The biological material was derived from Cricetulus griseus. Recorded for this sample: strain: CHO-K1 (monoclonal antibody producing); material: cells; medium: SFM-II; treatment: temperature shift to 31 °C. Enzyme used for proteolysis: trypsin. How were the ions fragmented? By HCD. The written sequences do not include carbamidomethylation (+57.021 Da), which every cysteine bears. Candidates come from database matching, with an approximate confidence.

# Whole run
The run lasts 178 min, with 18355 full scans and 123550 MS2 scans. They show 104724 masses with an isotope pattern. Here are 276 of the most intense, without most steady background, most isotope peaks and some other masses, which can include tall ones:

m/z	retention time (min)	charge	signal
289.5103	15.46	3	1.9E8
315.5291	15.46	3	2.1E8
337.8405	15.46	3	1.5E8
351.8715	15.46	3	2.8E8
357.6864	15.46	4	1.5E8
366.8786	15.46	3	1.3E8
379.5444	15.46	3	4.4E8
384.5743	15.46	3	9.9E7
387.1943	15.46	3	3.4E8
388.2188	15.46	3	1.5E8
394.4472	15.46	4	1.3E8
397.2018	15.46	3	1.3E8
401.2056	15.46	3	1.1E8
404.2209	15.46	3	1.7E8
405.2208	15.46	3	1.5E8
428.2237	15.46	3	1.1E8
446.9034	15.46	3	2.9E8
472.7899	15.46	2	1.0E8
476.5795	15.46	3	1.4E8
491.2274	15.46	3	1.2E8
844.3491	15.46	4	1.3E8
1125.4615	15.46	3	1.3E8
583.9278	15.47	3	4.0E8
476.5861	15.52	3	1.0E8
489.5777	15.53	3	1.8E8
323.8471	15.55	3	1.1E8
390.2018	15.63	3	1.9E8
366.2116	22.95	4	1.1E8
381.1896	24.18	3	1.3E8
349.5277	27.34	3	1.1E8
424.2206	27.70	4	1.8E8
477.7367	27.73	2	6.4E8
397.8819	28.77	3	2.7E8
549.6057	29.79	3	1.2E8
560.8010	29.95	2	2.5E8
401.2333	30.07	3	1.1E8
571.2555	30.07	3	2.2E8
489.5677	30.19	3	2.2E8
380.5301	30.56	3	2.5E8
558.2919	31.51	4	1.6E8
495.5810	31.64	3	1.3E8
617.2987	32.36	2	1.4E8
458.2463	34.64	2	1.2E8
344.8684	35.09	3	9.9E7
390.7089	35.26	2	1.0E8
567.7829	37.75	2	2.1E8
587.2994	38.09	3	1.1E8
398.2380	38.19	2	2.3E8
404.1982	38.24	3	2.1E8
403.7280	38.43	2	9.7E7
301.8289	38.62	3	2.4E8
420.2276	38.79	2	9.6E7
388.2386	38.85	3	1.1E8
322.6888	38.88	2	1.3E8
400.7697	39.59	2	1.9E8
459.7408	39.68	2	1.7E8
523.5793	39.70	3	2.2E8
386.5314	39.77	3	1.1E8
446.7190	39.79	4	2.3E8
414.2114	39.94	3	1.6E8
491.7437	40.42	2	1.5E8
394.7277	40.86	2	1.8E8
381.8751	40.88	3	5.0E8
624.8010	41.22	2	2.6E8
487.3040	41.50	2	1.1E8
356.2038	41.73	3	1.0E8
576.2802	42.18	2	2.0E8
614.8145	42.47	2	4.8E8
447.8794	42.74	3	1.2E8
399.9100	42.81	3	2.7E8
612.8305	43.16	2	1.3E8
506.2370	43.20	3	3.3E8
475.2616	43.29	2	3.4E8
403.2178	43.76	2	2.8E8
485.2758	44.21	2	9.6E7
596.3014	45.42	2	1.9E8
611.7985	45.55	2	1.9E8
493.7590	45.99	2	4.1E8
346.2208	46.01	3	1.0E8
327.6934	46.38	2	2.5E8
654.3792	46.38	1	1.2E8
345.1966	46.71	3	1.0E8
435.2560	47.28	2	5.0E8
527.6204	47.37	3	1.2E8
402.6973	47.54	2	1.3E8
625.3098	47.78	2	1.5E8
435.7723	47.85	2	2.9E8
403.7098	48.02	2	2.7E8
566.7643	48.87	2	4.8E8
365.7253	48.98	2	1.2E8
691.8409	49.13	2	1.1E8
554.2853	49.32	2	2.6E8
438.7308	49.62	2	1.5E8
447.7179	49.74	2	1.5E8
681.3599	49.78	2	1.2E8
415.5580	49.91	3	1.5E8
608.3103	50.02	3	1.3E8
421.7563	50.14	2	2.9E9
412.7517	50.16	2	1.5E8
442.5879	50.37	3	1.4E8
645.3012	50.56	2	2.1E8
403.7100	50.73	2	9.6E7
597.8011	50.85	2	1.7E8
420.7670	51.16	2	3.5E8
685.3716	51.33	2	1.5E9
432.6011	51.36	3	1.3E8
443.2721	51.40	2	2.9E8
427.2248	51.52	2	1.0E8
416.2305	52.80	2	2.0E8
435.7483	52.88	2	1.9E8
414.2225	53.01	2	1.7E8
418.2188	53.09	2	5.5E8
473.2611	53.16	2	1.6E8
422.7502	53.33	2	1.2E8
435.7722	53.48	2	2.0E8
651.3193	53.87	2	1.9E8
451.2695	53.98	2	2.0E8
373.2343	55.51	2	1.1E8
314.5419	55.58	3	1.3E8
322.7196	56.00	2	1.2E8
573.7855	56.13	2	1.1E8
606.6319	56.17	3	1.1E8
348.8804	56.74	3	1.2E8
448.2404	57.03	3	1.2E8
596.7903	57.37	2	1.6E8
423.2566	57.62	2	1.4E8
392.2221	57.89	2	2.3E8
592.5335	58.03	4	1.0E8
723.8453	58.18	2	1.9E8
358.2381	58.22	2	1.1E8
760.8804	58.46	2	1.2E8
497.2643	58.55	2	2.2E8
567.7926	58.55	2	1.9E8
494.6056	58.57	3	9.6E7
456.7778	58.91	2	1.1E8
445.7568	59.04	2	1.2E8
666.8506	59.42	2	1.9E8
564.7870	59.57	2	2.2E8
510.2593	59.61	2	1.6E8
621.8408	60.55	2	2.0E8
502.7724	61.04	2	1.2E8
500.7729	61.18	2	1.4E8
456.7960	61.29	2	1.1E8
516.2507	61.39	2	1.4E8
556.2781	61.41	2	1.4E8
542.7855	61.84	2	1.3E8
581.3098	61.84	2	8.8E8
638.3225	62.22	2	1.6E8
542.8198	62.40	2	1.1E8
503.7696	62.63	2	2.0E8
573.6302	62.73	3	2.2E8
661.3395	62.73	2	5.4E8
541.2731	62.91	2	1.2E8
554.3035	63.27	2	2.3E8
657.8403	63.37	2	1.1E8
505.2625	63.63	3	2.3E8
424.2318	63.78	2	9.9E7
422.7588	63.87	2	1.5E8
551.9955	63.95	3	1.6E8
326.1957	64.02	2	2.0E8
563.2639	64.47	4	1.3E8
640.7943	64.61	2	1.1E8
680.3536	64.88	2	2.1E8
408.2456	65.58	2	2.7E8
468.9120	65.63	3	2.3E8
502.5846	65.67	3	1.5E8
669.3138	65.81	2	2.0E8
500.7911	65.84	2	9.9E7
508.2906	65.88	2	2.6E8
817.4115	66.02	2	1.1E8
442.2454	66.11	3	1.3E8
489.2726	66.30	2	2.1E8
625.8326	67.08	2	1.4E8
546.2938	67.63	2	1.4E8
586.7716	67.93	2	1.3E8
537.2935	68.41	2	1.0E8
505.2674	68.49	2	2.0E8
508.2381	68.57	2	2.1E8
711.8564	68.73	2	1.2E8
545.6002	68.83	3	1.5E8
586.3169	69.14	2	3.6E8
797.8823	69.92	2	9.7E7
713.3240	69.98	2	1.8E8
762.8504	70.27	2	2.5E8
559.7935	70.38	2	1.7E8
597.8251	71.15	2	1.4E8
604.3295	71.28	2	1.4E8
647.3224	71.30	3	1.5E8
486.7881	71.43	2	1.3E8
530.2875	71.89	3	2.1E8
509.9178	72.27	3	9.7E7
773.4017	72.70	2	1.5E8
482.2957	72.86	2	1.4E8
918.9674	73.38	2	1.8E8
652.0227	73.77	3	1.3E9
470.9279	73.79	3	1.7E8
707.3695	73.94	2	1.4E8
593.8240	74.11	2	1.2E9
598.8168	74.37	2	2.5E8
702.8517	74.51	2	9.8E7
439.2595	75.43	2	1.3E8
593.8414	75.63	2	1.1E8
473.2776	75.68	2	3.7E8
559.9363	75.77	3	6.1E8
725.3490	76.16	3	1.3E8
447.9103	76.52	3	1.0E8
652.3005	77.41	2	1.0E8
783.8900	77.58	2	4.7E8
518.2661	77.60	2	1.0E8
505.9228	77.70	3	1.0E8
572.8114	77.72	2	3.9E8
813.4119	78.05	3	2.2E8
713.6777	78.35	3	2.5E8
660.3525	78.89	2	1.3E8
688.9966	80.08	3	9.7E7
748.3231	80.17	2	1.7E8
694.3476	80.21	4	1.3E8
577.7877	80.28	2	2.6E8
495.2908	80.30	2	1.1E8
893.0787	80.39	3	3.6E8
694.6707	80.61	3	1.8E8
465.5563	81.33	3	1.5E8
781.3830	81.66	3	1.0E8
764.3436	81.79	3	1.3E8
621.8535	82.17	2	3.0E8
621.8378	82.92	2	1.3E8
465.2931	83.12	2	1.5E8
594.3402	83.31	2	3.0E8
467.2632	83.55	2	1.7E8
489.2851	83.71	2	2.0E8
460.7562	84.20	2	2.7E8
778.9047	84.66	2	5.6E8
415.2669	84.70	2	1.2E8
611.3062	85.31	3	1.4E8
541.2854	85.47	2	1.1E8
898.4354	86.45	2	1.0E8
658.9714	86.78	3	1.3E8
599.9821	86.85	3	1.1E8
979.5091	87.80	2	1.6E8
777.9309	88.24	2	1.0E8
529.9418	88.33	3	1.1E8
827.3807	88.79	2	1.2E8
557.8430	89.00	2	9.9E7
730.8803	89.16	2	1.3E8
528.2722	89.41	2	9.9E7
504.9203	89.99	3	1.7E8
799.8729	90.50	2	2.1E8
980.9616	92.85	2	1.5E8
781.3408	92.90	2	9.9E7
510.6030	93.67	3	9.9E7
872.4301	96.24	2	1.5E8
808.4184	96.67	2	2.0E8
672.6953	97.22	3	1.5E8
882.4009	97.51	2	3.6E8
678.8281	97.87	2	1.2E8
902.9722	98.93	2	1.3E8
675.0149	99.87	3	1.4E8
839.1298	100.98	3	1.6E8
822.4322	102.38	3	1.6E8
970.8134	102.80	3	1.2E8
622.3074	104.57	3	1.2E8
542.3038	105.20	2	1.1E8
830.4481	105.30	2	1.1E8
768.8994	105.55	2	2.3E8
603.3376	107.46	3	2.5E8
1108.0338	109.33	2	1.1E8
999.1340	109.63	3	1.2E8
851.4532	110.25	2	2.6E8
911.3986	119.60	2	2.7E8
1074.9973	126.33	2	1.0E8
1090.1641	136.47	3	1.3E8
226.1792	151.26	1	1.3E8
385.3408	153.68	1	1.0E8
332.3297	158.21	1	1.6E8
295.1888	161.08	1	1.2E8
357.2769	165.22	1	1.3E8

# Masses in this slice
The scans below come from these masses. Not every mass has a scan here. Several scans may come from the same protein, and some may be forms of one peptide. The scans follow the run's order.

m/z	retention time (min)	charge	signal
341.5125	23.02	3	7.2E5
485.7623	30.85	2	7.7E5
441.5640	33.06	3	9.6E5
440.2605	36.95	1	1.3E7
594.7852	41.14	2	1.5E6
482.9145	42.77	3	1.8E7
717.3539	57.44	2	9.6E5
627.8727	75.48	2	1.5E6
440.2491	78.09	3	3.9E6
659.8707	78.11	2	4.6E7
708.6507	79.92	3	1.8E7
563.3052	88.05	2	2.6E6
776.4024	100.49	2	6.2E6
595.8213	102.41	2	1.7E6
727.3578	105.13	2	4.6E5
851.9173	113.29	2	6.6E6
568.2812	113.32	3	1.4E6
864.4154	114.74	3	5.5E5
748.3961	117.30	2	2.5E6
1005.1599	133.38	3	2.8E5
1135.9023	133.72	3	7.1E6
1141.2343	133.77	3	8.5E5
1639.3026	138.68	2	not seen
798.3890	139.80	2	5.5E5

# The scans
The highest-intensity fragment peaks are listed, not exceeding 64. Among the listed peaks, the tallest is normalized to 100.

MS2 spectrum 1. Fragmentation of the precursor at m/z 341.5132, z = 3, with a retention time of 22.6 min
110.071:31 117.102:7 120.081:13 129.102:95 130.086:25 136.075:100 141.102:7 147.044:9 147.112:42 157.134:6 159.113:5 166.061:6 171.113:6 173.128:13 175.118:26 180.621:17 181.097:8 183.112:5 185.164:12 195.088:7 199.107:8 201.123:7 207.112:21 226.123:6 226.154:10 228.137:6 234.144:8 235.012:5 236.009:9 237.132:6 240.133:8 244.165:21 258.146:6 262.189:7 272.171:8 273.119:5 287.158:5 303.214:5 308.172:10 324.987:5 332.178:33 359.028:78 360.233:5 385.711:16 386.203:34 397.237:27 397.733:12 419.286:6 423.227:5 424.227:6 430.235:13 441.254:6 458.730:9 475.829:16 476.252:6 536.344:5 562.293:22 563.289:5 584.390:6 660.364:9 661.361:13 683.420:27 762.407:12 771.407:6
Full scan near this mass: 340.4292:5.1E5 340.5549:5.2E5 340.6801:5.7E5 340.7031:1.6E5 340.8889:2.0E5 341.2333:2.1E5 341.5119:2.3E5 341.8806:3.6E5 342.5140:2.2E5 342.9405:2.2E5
Candidates: {"YPTVSDGKR": "99%"}
Protein: Procollagen-lysine,2-oxoglutarate 5-dioxygenase 1 (Plod1, A0A9J7GPM7)
Explained peaks: {"imm Y": 136.08, "y1+": 175.12, "y5+": 562.29, "y3++": 180.62, "y8++": 430.24, "y6+": 661.36, "y7+": 762.41, "y2+": 303.21, "y3+": 360.23, "y8+++": 287.16}

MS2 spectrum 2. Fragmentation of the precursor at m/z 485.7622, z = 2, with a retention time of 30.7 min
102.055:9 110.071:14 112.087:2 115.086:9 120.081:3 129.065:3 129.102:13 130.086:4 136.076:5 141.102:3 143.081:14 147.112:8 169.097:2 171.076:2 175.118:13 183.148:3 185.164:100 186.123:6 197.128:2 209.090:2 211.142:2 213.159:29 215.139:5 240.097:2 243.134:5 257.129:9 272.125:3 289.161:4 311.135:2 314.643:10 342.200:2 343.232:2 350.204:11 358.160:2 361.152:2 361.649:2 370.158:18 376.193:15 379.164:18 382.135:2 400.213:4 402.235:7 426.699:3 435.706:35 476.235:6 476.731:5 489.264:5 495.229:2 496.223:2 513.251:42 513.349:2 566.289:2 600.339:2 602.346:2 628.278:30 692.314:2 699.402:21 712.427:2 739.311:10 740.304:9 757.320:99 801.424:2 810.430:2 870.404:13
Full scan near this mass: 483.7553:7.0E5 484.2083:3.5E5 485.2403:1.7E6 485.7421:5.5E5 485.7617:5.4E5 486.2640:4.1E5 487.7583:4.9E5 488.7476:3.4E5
Candidates: {"AAEPLSPSAK": "90%"}
Protein: ATP-dependent RNA helicase SUPV3L1, mitochondrial (Supv3l1, G3H6T7)
Explained peaks: {"y7+": 699.40, "b2+": 143.08, "y1-H2O+": 129.10, "y7++": 350.20, "imm E": 102.06, "a2+": 115.09, "y1+": 147.11, "y4+": 402.24, "y5+": 489.26, "y1-NH3+": 130.09, "b3+": 272.13, "y6+": 602.35, "y8-H2O+": 810.43}

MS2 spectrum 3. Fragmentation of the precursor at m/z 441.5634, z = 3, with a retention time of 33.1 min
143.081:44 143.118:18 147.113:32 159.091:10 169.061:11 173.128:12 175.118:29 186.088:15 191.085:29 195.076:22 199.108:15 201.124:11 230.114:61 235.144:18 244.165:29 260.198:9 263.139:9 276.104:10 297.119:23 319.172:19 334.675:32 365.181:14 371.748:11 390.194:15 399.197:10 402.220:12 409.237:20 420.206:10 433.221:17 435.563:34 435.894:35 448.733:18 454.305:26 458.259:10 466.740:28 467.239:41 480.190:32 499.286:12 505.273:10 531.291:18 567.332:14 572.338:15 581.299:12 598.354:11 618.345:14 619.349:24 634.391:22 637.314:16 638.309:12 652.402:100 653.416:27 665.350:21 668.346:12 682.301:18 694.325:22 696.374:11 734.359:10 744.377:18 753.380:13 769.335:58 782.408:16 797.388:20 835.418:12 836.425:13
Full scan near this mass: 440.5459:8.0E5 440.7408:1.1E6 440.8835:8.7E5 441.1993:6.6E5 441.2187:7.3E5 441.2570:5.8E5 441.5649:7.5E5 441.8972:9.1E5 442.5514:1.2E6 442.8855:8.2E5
Candidates: {"QGQLVEHDQLR": "99%"}
Protein: Antigen peptide transporter 2 (I79_013187, G3HQT1)
Explained peaks: {"parent-NH3+++": 435.89, "parent-H2O+++": 435.56, "y5++": 334.68, "y1+": 175.12, "b3-NH3+": 297.12, "y6+": 797.39, "y4+": 531.29, "y7++": 448.73, "y6-H2O++": 390.19, "b2+": 186.09, "y5+": 668.35, "b6-NH3+": 638.31, "b2-NH3+": 169.06, "y8++": 505.27, "y6++": 399.20}

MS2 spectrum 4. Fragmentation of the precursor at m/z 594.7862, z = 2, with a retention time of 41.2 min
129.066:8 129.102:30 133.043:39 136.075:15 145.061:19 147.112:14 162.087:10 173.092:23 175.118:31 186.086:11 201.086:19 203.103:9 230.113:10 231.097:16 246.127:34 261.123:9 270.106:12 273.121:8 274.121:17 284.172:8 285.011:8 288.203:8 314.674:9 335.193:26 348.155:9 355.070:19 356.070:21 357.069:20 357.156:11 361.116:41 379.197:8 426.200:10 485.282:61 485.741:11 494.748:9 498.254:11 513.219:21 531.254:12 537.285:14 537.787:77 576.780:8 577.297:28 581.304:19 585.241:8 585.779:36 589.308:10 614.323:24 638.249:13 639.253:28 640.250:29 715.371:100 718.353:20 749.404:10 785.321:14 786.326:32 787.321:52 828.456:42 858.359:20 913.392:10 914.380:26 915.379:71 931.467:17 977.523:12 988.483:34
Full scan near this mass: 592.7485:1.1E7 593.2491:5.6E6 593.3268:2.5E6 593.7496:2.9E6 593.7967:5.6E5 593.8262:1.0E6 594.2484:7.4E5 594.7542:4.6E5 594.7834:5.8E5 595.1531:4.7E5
Candidates: {"[+42.0106]-SAGGREEERR": "99%"}
Protein: Afadin (Afdn, A0A8C2M102)
Explained peaks: {"parent-H2O++": 585.78, "y8+": 988.48, "y1+": 175.12, "a2+": 173.09, "y5+": 718.35, "b8+": 858.36, "b2+": 201.09, "y7+": 931.47, "y8-H2O++": 485.74, "y4+": 589.31, "a3+": 230.11, "y8++": 494.75}

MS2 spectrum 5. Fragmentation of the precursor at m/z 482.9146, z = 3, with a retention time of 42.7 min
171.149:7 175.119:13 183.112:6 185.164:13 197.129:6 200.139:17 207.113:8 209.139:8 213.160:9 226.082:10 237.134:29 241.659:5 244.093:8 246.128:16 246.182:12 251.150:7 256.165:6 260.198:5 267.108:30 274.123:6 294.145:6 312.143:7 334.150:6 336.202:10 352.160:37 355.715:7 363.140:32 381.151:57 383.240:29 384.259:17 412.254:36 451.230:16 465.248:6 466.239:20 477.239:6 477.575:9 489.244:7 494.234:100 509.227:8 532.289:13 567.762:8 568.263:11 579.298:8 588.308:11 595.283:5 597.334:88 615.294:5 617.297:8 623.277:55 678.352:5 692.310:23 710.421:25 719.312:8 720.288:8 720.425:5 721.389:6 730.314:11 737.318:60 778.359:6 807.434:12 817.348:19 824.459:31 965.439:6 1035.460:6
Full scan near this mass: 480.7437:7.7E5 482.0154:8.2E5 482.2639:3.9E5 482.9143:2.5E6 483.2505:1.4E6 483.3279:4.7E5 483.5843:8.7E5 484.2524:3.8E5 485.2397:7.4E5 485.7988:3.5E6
Candidates: {"HENLENIDVHVK": "99%"}
Protein: Leukocyte elastase inhibitor (Serpinb1, G3GWX6)
Explained peaks: {"b4+": 494.23, "y5+": 597.33, "b6+": 737.32, "b3+": 381.15, "b5+": 623.28, "int DVH": 352.16, "b3-H2O+": 363.14, "y7+": 824.46, "b2+": 267.11, "y3+": 383.24, "int VH": 237.13, "y6+": 710.42, "a4+": 466.24, "int DVHV": 451.23, "y2+": 246.18, "y7-NH3+": 807.43, "int EN-H2O": 226.08, "int VHV": 336.20, "parent-NH3+++ isotope": 477.58, "b6-NH3+": 720.29, "int VH-CO": 209.14, "int EN": 244.09, "b6-H2O+": 719.31, "b5++": 312.14, "y6++": 355.72, "parent-NH3+++": 477.24, "b8+": 965.44, "int IDVH": 465.25, "a5+": 595.28, "y4++": 241.66}

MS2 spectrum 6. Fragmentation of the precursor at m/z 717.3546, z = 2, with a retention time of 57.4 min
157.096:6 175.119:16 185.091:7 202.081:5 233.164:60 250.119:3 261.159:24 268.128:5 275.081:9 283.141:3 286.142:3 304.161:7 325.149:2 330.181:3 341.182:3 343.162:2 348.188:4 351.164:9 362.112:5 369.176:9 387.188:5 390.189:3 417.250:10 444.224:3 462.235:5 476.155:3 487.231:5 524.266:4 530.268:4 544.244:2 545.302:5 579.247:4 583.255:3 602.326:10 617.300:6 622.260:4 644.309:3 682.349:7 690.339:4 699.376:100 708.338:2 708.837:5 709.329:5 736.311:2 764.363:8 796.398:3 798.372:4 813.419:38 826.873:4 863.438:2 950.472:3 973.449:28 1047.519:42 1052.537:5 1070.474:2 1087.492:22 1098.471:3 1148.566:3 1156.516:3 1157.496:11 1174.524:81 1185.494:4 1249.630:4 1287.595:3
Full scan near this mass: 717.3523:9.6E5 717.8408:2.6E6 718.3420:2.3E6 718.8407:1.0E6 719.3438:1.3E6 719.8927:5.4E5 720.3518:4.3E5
Candidates: {"SPTTPSVFSPSGNR": "99%"}
Protein: Negative elongation factor A isoform X2 (Nelfa, A0A3L7INL4)
Explained peaks: {"y10+": 1047.52, "y1+": 175.12, "b4-H2O+": 369.18, "y7+": 764.36, "b2+": 185.09, "y6+": 617.30, "a2+": 157.10, "b4+": 387.19, "b3-H2O+": 268.13, "parent-NH3++": 708.84, "y10++": 524.27, "y12+": 1249.63, "y5+": 530.27, "y11+": 1148.57, "b3+": 286.14, "y9+": 950.47, "y8+": 863.44, "parent-H2O++": 708.34}
Probably mixed in: FLSNCNPGQLER (2+, m/z 717.84): b2+ 261.16, y2+ 304.16, b4+ 462.24, y4+ 545.30, y5+ 602.33, y6+ 699.38, b6+ 736.31, y7+ 813.42, y8+ 973.45, y9+ 1087.49, y10+ 1174.52

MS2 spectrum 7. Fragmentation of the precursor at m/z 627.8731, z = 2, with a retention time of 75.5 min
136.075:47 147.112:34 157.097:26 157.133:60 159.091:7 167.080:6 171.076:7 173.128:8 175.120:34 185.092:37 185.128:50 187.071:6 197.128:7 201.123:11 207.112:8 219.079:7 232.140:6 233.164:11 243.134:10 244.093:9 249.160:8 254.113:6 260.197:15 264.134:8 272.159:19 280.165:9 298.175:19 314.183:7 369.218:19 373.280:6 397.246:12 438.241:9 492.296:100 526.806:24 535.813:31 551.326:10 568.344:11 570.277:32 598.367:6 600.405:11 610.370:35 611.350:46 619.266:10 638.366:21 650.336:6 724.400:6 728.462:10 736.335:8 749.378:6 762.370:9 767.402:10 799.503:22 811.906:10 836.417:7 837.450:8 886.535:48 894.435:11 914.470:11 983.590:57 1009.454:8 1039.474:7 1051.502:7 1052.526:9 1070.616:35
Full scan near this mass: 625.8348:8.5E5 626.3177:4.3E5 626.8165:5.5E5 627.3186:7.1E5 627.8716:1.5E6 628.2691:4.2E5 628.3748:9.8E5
Candidates: {"ALSPSAQNLLLK": "99%"}
Protein: Glucosylceramidase (Gba, G3HC47)
Explained peaks: {"y9++": 492.30, "a2+": 157.13, "y9+": 983.59, "b2+": 185.13, "y8+": 886.54, "int SP": 185.09, "y10+": 1070.62, "y1+": 147.11, "y10++": 535.81, "int SP-CO": 157.10, "y10-H2O++": 526.81, "y7+": 799.50, "int LSP": 298.18, "b4+": 369.22, "b3+": 272.16, "y2+": 260.20, "y5+": 600.41, "int LS": 201.12, "y6+": 728.46, "int LSP-H2O": 280.17, "int LS-CO": 173.13, "int SP-H2O": 167.08, "y3+": 373.28}

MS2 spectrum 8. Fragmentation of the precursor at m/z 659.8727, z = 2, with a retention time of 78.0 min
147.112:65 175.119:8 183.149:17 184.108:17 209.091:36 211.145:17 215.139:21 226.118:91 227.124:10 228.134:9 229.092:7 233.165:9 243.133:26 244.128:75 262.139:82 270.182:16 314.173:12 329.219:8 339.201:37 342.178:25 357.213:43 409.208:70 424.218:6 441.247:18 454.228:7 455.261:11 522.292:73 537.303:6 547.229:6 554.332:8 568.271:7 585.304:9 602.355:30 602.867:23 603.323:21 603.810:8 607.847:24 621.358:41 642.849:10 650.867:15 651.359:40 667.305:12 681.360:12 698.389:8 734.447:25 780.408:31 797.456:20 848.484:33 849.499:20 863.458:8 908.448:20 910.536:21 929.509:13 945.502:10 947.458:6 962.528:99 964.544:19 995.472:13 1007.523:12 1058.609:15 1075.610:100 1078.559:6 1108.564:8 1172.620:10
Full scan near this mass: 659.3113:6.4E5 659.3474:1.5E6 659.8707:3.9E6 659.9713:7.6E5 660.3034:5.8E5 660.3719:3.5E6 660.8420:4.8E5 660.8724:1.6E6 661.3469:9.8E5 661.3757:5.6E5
Candidates: {"DKLNNLVLFDK": "99%"}
Protein: 40S ribosomal protein S25 (Rps25, A0A061I1P3)
Explained peaks: {"y9+": 1075.61, "y8+": 962.53, "b2-H2O+": 226.12, "y2+": 262.14, "b2+": 244.13, "y4+": 522.29, "y3+": 409.21, "y1+": 147.11, "b3+": 357.21, "y5+": 621.36, "parent-NH3++": 651.36, "b3-H2O+": 339.20, "y7+": 848.48, "y10++": 602.36, "int LNN": 342.18, "y6+": 734.45, "b8+": 910.54, "b7+": 797.46, "int NNLV": 441.25, "parent-H2O++": 650.87, "b6-NH3+": 681.36, "int LNNL": 455.26, "b10+": 1172.62, "y8-NH3+": 945.50, "b5+": 585.30, "int LN": 228.13, "b6+": 698.39, "a3+": 329.22, "b4-NH3+": 454.23, "b5-NH3+": 568.27, "int NN": 229.09}

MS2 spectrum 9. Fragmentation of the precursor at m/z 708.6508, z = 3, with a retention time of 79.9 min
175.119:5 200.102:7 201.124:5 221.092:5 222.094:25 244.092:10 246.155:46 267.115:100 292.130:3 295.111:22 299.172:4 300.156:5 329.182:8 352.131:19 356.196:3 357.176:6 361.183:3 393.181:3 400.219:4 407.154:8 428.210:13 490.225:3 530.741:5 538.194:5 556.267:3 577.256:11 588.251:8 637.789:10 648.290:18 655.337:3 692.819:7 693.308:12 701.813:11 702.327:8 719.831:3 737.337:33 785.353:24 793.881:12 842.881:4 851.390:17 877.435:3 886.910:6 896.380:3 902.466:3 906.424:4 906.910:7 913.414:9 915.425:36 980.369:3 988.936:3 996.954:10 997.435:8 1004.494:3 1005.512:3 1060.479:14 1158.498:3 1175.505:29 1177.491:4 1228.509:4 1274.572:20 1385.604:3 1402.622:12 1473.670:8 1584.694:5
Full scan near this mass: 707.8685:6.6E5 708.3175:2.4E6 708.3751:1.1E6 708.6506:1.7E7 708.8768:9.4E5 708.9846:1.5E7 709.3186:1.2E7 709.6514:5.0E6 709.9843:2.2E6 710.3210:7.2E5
Candidates: {"MYGADLAQVDFQHASEDAR": "99%"}
Protein: Leukocyte elastase inhibitor (Serpinb1, G3GWX6)
Explained peaks: {"a2+": 267.12, "y2+": 246.16, "y17++": 915.43, "y13++": 737.34, "y10+": 1175.51, "y7+": 785.35, "b2+": 295.11, "y11+": 1274.57, "b3+": 352.13, "y6+": 648.29, "y15++": 851.39, "y9+": 1060.48, "int DLAQ": 428.21, "y12-NH3++": 693.31, "y12+": 1402.62, "y14++": 793.88, "y5+": 577.26, "y12++": 701.81, "y11++": 637.79, "y18++": 996.95, "int GAD": 244.09, "y8+": 913.41, "int YGAD": 407.15, "y13+": 1473.67, "y10++": 588.25, "int AQ": 200.10, "y12-H2O++": 692.82, "y17-NH3++": 906.91, "y16++": 886.91, "int GADL": 357.18, "int YG": 221.09, "y9++": 530.74, "y1+": 175.12, "int ADL": 300.16, "b5+": 538.19, "int AQV": 299.17, "y15-NH3++": 842.88, "y17-H2O++": 906.42, "y4+": 490.23, "int YGA": 292.13, "y3+": 361.18, "y8-NH3+": 896.38, "y7++": 393.18, "y12-NH3+": 1385.60}

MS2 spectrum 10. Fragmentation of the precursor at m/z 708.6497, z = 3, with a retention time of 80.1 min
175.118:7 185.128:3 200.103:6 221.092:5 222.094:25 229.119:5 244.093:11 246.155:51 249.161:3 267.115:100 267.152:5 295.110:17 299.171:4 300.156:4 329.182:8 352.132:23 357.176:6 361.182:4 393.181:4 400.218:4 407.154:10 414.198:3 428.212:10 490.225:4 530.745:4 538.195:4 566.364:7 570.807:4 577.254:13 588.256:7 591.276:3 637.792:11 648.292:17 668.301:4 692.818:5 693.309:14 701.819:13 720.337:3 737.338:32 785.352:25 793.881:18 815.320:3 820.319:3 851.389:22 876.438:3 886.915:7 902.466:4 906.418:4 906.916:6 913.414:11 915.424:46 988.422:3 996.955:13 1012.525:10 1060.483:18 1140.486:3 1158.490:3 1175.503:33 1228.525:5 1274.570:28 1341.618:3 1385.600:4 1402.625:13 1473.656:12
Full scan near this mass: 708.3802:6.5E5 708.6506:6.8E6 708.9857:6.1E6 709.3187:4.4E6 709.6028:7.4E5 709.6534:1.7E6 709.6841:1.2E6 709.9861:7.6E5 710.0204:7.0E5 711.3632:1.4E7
Same precursor as scan 9 and at about the same time. Shared peaks include that scan's y12++, y13+, y13++, y14++, y15++, y16++, y17++ and y18++.
Candidates: {"MYGADLAQVDFQHASEDAR": "99%"}
Protein: Leukocyte elastase inhibitor (Serpinb1, G3GWX6)
Explained peaks: {"a2+": 267.12, "y2+": 246.16, "y17++": 915.42, "y10+": 1175.50, "y13++": 737.34, "y11+": 1274.57, "y7+": 785.35, "b3+": 352.13, "y15++": 851.39, "y9+": 1060.48, "y14++": 793.88, "y6+": 648.29, "b2+": 295.11, "y12-NH3++": 693.31, "y12++": 701.82, "y5+": 577.25, "y18++": 996.96, "y12+": 1402.63, "y13+": 1473.66, "y11++": 637.79, "int GAD": 244.09, "y8+": 913.41, "int YGAD": 407.15, "int DLAQ": 428.21, "y10++": 588.26, "y16++": 886.92, "y1+": 175.12, "y17-NH3++": 906.92, "int AQ": 200.10, "int GADL": 357.18, "int DL": 229.12, "y12-H2O++": 692.82, "int YG": 221.09, "int AQV": 299.17, "y17-H2O++": 906.42, "b5+": 538.20, "y3+": 361.18, "y9++": 530.75, "y7++": 393.18, "y4+": 490.23, "int ADL": 300.16, "y12-NH3+": 1385.60, "int AQVD": 414.20, "y10-NH3+": 1158.49, "int LA": 185.13}

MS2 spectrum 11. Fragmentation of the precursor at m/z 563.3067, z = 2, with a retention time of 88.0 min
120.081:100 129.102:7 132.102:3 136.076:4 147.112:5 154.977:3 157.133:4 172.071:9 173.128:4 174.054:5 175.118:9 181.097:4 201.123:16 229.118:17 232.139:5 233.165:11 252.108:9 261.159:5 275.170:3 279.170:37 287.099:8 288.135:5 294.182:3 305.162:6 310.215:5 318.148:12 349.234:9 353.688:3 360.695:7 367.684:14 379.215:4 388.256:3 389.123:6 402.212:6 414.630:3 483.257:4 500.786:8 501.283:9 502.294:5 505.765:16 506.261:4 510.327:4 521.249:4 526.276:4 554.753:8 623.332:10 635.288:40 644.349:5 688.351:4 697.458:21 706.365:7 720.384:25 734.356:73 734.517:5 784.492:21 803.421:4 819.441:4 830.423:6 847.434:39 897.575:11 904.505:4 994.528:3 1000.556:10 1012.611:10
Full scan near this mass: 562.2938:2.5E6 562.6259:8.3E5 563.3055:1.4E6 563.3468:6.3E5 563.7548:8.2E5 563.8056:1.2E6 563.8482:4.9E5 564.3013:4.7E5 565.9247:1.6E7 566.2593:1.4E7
Candidates: {"HNPTANVLFL": "99%"}
Protein: Leukocyte elastase inhibitor (Serpinb1, G3GWX6)
Explained peaks: {"imm F": 120.08, "b7+": 734.36, "b6+": 635.29, "b8+": 847.43, "y2+": 279.17, "b7++": 367.68, "b6++": 318.15, "b2+": 252.11, "a7+": 706.37, "y2-H2O+": 261.16, "a8+": 819.44, "b5+": 521.25, "int PTANV": 483.26, "y1+": 132.10}

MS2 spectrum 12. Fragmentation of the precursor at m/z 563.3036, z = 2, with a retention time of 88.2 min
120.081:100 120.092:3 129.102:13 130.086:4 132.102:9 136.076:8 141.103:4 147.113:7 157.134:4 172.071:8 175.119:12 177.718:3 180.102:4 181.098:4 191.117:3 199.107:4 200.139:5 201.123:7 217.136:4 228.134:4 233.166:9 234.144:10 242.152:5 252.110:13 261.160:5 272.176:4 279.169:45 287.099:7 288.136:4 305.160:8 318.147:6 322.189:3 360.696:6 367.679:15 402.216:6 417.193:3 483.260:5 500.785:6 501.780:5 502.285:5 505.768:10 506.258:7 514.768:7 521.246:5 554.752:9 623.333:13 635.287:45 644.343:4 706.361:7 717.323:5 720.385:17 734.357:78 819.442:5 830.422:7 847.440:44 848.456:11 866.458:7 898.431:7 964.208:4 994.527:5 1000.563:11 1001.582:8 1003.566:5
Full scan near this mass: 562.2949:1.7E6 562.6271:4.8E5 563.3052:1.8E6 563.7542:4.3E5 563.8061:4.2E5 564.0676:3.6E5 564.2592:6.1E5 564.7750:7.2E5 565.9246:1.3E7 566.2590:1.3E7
The same precursor as scan 11 and at about the same time. Recurring here: scan 11's b5+, b6+, b6++, b7+, b7++, b8+, y1+ and y2+.
Candidates: {"HNPTANVLFL": "99%"}
Protein: Leukocyte elastase inhibitor (Serpinb1, G3GWX6)
Explained peaks: {"imm F": 120.08, "b7+": 734.36, "b6+": 635.29, "y2+": 279.17, "b8+": 847.44, "b7++": 367.68, "b2+": 252.11, "y1+": 132.10, "b8-NH3+": 830.42, "a7+": 706.36, "b6++": 318.15, "y2-H2O+": 261.16, "a8+": 819.44, "b5+": 521.25, "b7-NH3+": 717.32, "int PT": 199.11, "int PT-H2O": 181.10}

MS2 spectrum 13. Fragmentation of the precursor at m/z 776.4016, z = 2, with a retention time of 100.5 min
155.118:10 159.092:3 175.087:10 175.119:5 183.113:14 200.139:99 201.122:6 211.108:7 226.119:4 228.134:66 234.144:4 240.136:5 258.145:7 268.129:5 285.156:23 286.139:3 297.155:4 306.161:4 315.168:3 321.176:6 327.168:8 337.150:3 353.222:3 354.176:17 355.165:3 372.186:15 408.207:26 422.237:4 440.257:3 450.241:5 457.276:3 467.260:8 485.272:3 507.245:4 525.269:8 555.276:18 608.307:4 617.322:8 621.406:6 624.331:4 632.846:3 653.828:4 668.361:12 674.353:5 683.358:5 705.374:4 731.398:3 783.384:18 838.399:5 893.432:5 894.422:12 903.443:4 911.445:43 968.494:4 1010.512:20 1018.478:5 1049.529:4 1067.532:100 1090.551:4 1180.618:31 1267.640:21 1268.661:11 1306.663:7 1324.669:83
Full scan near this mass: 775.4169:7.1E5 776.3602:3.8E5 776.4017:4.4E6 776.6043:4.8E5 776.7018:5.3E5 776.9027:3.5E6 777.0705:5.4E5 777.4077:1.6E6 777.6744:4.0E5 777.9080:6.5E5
Candidates: {"NLGSLGVQDLFSSSK": "99%"}
Protein: Leukocyte elastase inhibitor (Serpinb1, G3GWX6)
Explained peaks: {"y10+": 1067.53, "a2+": 200.14, "y13+": 1324.67, "b2+": 228.13, "y8+": 911.45, "y11+": 1180.62, "y4+": 408.21, "b3+": 285.16, "y12+": 1267.64, "y9+": 1010.51, "y5+": 555.28, "y7+": 783.38, "b4-H2O+": 354.18, "b4+": 372.19, "int SL-H2O": 183.11, "y8-NH3+": 894.42, "y6+": 668.36, "b6-NH3+": 525.27, "b5-H2O+": 467.26, "int LGS": 258.15, "b2-NH3+": 211.11, "y13-H2O+": 1306.66, "y3+": 321.18, "int SL": 201.12, "int LGS-H2O": 240.14, "b3-NH3+": 268.13, "y8-H2O+": 893.43, "b7-NH3+": 624.33, "y13-H2O++": 653.83, "y10-H2O+": 1049.53, "y2+": 234.14, "b4-NH3+": 355.17, "a5+": 457.28, "b5+": 485.27, "int GSLG": 315.17}

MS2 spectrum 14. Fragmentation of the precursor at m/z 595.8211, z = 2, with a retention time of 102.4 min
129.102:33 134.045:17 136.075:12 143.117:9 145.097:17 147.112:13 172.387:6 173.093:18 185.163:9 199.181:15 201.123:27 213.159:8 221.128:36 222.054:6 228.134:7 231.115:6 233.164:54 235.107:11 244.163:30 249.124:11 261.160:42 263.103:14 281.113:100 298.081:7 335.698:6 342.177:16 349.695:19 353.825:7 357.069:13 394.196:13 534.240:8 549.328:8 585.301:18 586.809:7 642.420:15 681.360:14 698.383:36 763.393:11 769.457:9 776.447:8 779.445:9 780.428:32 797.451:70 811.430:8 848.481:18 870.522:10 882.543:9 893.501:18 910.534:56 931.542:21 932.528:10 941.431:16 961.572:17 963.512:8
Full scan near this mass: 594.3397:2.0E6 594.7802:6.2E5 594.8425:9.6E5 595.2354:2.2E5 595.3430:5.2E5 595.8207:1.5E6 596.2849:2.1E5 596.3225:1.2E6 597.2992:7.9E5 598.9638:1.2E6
Relative to scan 8, this peptide measures about 128.10 Da lighter. Recurring here: scan 8's b5+, b6+, b7+ and b8+. Shifted by that mass: scan 8's y3+ to 281.11 (y2+ here), y4+ to 394.20 (y3+ here).
Candidates: {"DKLNNLVLFD": "99%"}
Protein: 40S ribosomal protein S25 (Rps25, A0A061I1P3)
Explained peaks: {"y2+": 281.11, "b7+": 797.45, "b8+": 910.53, "int LF-CO": 233.16, "int LF": 261.16, "b6+": 698.38, "b7-NH3+": 780.43, "b6++": 349.70, "b8-NH3+": 893.50, "b5+": 585.30, "y1+": 134.05, "int LNN": 342.18, "y2-H2O+": 263.10, "b6-NH3+": 681.36, "y3+": 394.20, "a8+": 882.54, "int LV-CO": 185.16, "a7+": 769.46, "b7-H2O+": 779.45, "int LV": 213.16, "int LN": 228.13}

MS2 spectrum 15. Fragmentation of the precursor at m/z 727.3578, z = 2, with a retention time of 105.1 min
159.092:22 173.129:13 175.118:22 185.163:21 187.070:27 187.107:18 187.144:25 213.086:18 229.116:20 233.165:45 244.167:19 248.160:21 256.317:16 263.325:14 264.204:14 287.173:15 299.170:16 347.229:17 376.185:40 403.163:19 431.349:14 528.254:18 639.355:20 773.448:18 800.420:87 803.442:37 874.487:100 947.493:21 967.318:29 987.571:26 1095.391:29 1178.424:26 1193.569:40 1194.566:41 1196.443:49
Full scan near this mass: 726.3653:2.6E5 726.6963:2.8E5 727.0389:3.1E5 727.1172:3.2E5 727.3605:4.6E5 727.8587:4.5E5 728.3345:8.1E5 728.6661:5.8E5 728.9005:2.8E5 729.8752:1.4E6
Candidates: {"FIDMFPDSNLVR": "90%"}
Protein: ATP-dependent RNA helicase SUPV3L1, mitochondrial (Supv3l1, G3H6T7)
Explained peaks: {"y7+": 800.42, "a2+": 233.17, "y10+ isotope": 1194.57, "b3+": 376.19, "y10+": 1193.57, "y1+": 175.12, "y8+": 947.49}

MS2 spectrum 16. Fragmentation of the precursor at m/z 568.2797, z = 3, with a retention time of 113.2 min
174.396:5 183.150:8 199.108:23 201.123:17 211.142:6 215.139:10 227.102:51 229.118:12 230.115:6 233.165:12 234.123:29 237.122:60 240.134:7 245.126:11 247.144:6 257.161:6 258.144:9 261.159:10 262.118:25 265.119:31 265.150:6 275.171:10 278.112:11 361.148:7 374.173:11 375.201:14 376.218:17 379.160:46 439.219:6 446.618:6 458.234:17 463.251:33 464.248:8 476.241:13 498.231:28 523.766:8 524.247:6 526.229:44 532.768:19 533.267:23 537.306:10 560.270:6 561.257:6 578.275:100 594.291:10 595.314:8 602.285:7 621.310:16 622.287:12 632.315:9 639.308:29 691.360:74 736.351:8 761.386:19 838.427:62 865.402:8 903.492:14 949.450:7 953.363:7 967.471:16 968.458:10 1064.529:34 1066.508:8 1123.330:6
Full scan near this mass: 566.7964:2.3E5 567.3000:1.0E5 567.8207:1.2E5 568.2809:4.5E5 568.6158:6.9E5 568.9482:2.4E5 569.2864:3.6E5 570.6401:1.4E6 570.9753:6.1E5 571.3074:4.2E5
Candidates: {"TYNFLPEFLDSTQK": "99%"}
Protein: Leukocyte elastase inhibitor (Serpinb1, G3GWX6)
Explained peaks: {"y5+": 578.28, "y6+": 691.36, "y7+": 838.43, "a2+": 237.12, "int PE": 227.10, "b3+": 379.16, "b4+": 526.23, "y9+": 1064.53, "y4+": 463.25, "b2+": 265.12, "b5+": 639.31, "int NF-CO": 234.12, "a4+": 498.23, "int NF": 262.12, "y9++ isotope": 533.27, "int PE-CO": 199.11, "y9++": 532.77, "int LD-CO": 201.12, "y3+": 376.22, "b5-H2O+": 621.31, "y8+": 967.47, "int NFL": 375.20, "int FL-CO": 233.17, "int LD": 229.12, "b5-NH3+": 622.29, "int PEF": 374.17, "int YN": 278.11, "y2+": 275.17, "int FL": 261.16, "y2-NH3+": 258.14, "y9-H2O++": 523.77, "int LP-CO": 183.15, "b7+": 865.40, "b3-H2O+": 361.15, "y8-H2O+": 949.45, "int PEFLD": 602.29, "y9-NH3++": 524.25, "int TQ": 230.12, "int LP": 211.14, "y2-H2O+": 257.16, "y5-H2O+": 560.27, "y5-NH3+": 561.26}

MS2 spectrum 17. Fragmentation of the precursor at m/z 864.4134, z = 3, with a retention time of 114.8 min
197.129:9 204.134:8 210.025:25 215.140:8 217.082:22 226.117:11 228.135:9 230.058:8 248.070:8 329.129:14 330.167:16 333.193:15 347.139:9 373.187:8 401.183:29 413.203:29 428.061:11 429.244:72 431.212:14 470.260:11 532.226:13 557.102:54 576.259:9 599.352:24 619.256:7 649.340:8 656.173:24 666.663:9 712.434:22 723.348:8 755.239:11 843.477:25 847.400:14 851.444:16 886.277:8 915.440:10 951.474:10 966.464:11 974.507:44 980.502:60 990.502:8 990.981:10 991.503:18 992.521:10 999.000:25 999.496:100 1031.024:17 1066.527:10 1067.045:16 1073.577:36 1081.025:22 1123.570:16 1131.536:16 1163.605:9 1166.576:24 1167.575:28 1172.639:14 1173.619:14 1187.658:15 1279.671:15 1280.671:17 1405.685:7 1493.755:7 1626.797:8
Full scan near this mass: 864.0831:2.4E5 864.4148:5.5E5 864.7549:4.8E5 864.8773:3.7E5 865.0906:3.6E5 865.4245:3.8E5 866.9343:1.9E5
Candidates: unidentified

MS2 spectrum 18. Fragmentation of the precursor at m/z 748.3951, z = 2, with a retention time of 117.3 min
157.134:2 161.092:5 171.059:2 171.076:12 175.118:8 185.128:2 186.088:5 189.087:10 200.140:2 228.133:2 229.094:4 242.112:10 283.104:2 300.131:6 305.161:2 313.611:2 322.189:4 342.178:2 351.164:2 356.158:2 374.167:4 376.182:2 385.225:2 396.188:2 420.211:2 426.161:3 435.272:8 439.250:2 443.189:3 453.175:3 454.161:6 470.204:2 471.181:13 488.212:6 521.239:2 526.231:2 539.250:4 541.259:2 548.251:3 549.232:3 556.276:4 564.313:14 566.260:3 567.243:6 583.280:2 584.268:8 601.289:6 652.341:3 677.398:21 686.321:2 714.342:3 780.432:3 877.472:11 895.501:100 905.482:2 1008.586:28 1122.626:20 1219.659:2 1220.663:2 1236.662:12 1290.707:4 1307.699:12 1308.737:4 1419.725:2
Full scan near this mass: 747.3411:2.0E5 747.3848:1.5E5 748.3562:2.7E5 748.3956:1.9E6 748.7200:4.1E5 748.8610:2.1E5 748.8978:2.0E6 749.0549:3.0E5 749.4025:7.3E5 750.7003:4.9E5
Candidates: {"STANNLFALELFR": "99%"}
Protein: Leukocyte elastase inhibitor (Serpinb1, G3GWX6)
Explained peaks: {"y7+": 895.50, "y8+": 1008.59, "y5+": 677.40, "y9+": 1122.63, "y4+": 564.31, "b5-NH3+": 471.18, "b2-H2O+": 171.08, "y11+": 1307.70, "y10+": 1236.66, "b2+": 189.09, "b3-H2O+": 242.11, "b6-NH3+": 584.27, "y1+": 175.12, "y3+": 435.27, "b6+": 601.29, "int ANN": 300.13, "b5+": 488.21, "a2+": 161.09, "int AN": 186.09, "y2+": 322.19, "b4+": 374.17, "int NN": 229.09, "b4-H2O+": 356.16, "b6-H2O+": 583.28, "y2-NH3+": 305.16, "int AL": 185.13, "int NL-CO": 200.14, "int NL": 228.13, "y10-NH3+ isotope": 1220.66, "int NNL": 342.18, "y7-H2O++": 439.25, "int AL-CO": 157.13, "y10-NH3+": 1219.66, "b5-H2O+": 470.20}

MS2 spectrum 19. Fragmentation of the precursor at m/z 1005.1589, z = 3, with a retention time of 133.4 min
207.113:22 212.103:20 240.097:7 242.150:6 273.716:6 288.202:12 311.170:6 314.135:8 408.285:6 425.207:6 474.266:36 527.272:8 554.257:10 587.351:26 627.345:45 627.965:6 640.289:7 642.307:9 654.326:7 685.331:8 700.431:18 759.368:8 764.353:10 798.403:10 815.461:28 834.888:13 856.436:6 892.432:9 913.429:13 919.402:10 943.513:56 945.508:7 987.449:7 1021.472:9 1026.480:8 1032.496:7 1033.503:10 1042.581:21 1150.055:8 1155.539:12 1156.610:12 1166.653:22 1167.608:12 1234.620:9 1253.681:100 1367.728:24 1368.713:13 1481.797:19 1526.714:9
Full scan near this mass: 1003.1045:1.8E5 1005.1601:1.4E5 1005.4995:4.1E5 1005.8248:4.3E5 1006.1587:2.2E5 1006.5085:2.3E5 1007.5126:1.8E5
Candidates: {"SFPDTGSLNLDLEEQNPNVQDILGELR": "90%"}
Protein: Negative elongation factor A isoform X2 (Nelfa, A0A3L7INL4)
Explained peaks: {"y11+": 1253.68, "y8+": 943.51, "y11++": 627.35, "y4+": 474.27, "y7+": 815.46, "y5+": 587.35, "y12+": 1367.73, "a2+": 207.11, "y9+": 1042.58, "int NP": 212.10, "y6+": 700.43, "y2+": 288.20, "int PNVQD": 554.26, "b9+": 919.40, "int PDT": 314.14, "b10+": 1032.50, "int PNV": 311.17}

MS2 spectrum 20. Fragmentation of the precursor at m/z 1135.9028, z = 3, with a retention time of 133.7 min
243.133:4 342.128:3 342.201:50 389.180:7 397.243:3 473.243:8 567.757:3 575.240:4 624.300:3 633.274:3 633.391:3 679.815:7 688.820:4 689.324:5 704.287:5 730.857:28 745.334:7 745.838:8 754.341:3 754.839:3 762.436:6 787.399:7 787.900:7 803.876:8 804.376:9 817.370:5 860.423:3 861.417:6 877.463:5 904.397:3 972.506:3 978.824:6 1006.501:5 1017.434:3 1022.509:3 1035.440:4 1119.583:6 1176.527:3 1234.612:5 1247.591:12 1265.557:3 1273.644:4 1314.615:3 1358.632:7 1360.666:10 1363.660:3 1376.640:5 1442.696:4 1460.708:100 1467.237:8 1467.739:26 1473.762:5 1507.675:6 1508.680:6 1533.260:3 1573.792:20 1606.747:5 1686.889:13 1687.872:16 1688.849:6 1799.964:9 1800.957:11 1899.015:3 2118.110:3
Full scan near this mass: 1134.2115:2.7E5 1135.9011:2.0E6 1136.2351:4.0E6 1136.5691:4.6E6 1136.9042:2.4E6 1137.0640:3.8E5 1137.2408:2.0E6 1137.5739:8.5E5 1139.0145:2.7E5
Candidates: {"VLEMPYQGEELSMVILLPEDIEDESTGLKK": "99%"}
Protein: Leukocyte elastase inhibitor (Serpinb1, G3GWX6)
Explained peaks: {"y13+": 1460.71, "b3+": 342.20, "y13++": 730.86, "y26++ isotope": 1467.74, "y14+": 1573.79, "y15+": 1686.89, "y16+ isotope": 1800.96, "y16+": 1799.96, "b4+": 473.24, "y26++": 1467.24, "int PYQ": 389.18, "y14++ isotope": 787.90, "b12-H2O+": 1358.63, "y14++": 787.40, "y7+": 762.44, "b13+ isotope": 1508.68, "y10+": 1119.58, "b7+": 861.42, "b13+": 1507.68, "b14+": 1606.75, "y11+": 1234.61, "y9+": 1006.50, "int PYQGEE": 704.29, "y8+": 877.46, "b12+": 1376.64, "int LE": 243.13, "y13-H2O+": 1442.70, "y17+": 1899.02, "y12+": 1363.66, "y6+": 633.39, "int PED": 342.13, "b10+": 1176.53}

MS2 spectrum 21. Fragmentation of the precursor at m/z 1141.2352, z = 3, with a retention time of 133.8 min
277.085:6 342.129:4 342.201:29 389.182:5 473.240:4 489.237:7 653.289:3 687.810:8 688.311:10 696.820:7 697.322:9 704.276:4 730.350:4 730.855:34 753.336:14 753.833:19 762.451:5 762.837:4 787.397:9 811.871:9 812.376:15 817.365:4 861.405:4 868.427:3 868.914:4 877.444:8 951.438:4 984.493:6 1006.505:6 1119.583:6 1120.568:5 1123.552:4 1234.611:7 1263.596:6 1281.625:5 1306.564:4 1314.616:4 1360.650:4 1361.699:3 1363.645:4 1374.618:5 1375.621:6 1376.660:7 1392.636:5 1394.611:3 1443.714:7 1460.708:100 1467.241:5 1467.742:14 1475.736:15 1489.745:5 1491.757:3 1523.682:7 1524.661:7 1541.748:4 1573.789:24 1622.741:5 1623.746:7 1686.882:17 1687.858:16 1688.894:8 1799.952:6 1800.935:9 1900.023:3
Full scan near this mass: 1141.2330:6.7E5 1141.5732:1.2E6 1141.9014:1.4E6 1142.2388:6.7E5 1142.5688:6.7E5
Compared with scan 20, the neutral mass is about 16.00 Da heavier. The peaks in common include that scan's y12+, y13+, y13++, y14+, y14++, y15+, y16+ and y26++. Shifted by that mass: that scan's b4+ to 489.24, b12+ to 1392.64, b13+ to 1523.68, b14+ to 1622.74.
Candidates: {"VLEM[+15.9949]PYQGEELSMVILLPEDIEDESTGLKK": "90%"}
Protein: Leukocyte elastase inhibitor (Serpinb1, G3GWX6)
Explained peaks: {"y13+": 1460.71, "y13++": 730.86, "b3+": 342.20, "y14+": 1573.79, "y15+": 1686.88, "y26++ isotope": 1467.74, "y14++": 787.40, "b14+ isotope": 1623.75, "b13+": 1523.68, "y11+": 1234.61, "b4+": 489.24, "y9+": 1006.51, "y16+": 1799.95, "y10+": 1119.58, "b12-NH3+": 1375.62, "int EM[+15.9949]": 277.09, "b12+": 1392.64, "b14+": 1622.74, "y26++": 1467.24, "b12-H2O+": 1374.62, "int PYQ": 389.18, "y12+": 1363.65, "int PED": 342.13}

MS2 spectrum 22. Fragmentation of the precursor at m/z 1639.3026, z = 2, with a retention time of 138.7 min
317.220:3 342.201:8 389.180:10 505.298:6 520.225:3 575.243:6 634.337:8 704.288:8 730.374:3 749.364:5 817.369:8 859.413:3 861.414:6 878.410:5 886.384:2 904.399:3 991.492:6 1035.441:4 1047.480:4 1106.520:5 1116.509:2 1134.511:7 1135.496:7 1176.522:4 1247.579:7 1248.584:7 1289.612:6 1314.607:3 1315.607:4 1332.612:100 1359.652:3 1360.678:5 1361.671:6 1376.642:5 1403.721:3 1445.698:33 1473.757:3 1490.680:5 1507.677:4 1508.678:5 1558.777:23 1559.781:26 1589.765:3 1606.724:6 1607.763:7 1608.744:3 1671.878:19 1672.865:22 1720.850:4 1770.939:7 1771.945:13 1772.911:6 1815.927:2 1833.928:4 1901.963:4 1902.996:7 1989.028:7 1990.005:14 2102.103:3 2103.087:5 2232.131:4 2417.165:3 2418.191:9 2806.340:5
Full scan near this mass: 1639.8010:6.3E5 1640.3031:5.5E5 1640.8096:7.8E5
Compared with scan 20, the neutral mass is about 128.10 Da lighter. Recurring here: that scan's b3+, b7+, b10+, b12+, b13+ and b14+. Moved by the same mass: that scan's y6+ to 505.30 (y5+ here), y7+ to 634.34 (y6+ here), y8+ to 749.36 (y7+ here), y9+ to 878.41 (y8+ here), y10+ to 991.49 (y9+ here).
Candidates: {"VLEMPYQGEELSMVILLPEDIEDESTGLK": "99%"}
Protein: Leukocyte elastase inhibitor (Serpinb1, G3GWX6)
Explained peaks: {"y12+": 1332.61, "y13+": 1445.70, "y14+ isotope": 1559.78, "y14+": 1558.78, "y15+": 1671.88, "y16+ isotope": 1771.95, "int PYQ": 389.18, "int PYQGEE": 704.29, "y6+": 634.34, "b3+": 342.20, "y16+": 1770.94, "y18+": 1989.03, "y9+": 991.49, "b7+": 861.41, "int PYQGE": 575.24, "b14+": 1606.72, "b11+": 1289.61, "y5+": 505.30, "y7+": 749.36, "y8+": 878.41, "b13+ isotope": 1508.68, "b12+": 1376.64, "y10+": 1106.52, "b9+": 1047.48, "y17+": 1901.96, "b13+": 1507.68, "y12-NH3+": 1315.61, "b10+": 1176.52, "y22+": 2417.17, "y19+": 2102.10, "y12-H2O+": 1314.61, "y28++": 1589.77, "y3+": 317.22, "int MPYQ": 520.23}

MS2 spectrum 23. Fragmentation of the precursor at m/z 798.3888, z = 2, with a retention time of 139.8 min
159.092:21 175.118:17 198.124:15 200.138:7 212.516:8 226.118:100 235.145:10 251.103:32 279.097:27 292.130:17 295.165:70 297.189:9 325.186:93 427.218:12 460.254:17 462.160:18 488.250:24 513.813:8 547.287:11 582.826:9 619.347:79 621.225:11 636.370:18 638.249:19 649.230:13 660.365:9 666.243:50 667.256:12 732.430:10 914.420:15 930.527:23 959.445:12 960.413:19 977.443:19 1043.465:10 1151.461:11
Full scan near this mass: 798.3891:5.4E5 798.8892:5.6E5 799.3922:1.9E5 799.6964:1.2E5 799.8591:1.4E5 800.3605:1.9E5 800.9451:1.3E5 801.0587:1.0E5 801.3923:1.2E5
Candidates: {"DYSNWPTIPQVYL": "90%"}
Protein: Glutaredoxin-related protein 5, mitochondrial (A0A8C2LCL4)
Explained peaks: {"int PQ": 226.12, "int PQV": 325.19, "y5+": 619.35, "y2+": 295.17, "b5+": 666.24, "a2+": 251.10, "b2+": 279.10, "int PQVY": 488.25, "y8+": 930.53, "imm W": 159.09, "b8-NH3+": 960.41, "b8+": 977.44, "b4-H2O+": 462.16, "int PTIPQV": 636.37, "int PQ-CO": 198.12, "b5-NH3+": 649.23, "y6+": 732.43}

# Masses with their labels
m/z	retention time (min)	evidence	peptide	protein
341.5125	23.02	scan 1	YPTVSDGKR	Plod1
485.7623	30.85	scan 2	AAEPLSPSAK	Supv3l1
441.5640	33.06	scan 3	QGQLVEHDQLR	Antigen peptide transporter 2 (G3HQT1)
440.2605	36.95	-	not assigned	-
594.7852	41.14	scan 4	[+42.0106]-SAGGREEERR	Afdn
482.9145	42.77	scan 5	HENLENIDVHVK	Serpinb1
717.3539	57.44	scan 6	SPTTPSVFSPSGNR	Nelfa
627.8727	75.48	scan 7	ALSPSAQNLLLK	Gba
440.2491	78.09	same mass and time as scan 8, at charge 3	DKLNNLVLFDK	Rps25
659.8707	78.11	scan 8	DKLNNLVLFDK	Rps25
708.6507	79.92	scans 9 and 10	MYGADLAQVDFQHASEDAR	Serpinb1
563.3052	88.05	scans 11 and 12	HNPTANVLFL	Serpinb1
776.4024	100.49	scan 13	NLGSLGVQDLFSSSK	Serpinb1
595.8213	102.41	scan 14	DKLNNLVLFD	Rps25
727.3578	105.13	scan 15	FIDMFPDSNLVR	Supv3l1
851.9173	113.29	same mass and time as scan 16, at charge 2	TYNFLPEFLDSTQK	Serpinb1
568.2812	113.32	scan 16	TYNFLPEFLDSTQK	Serpinb1
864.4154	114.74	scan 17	not assigned	-
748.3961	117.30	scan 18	STANNLFALELFR	Serpinb1
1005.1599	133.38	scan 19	SFPDTGSLNLDLEEQNPNVQDILGELR	Nelfa
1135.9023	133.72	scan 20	VLEMPYQGEELSMVILLPEDIEDESTGLKK	Serpinb1
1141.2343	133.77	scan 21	VLEM[+15.9949]PYQGEELSMVILLPEDIEDESTGLKK	Serpinb1
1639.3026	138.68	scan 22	VLEMPYQGEELSMVILLPEDIEDESTGLK	Serpinb1
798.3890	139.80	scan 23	DYSNWPTIPQVYL	Glutaredoxin-related protein 5, mitochondrial (A0A8C2LCL4)

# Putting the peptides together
- Scans 2 and 15: 2 peptides of ATP-dependent RNA helicase SUPV3L1, mitochondrial (Supv3l1, G3H6T7). These scans cover residues 645-656 and 720-729 of its 779 residues.
- Scans 5, 9, 10, 11, 12, 13, 16, 18, 20, 21 and 22: 8 peptides of Leukocyte elastase inhibitor (Serpinb1, G3GWX6). These scans cover residues 5-17, 97-129, 216-245, 261-272, 287-301 and 364-373 of its 379 residues.
- Scans 6 and 19: 2 peptides of Negative elongation factor A isoform X2 (Nelfa, A0A3L7INL4). These scans cover residues 99-125 and 225-238 of its 530 residues.
- Scans 8 and 14: 2 peptides of 40S ribosomal protein S25 (Rps25, A0A061I1P3). These scans cover residues 42-52 of its 125 residues.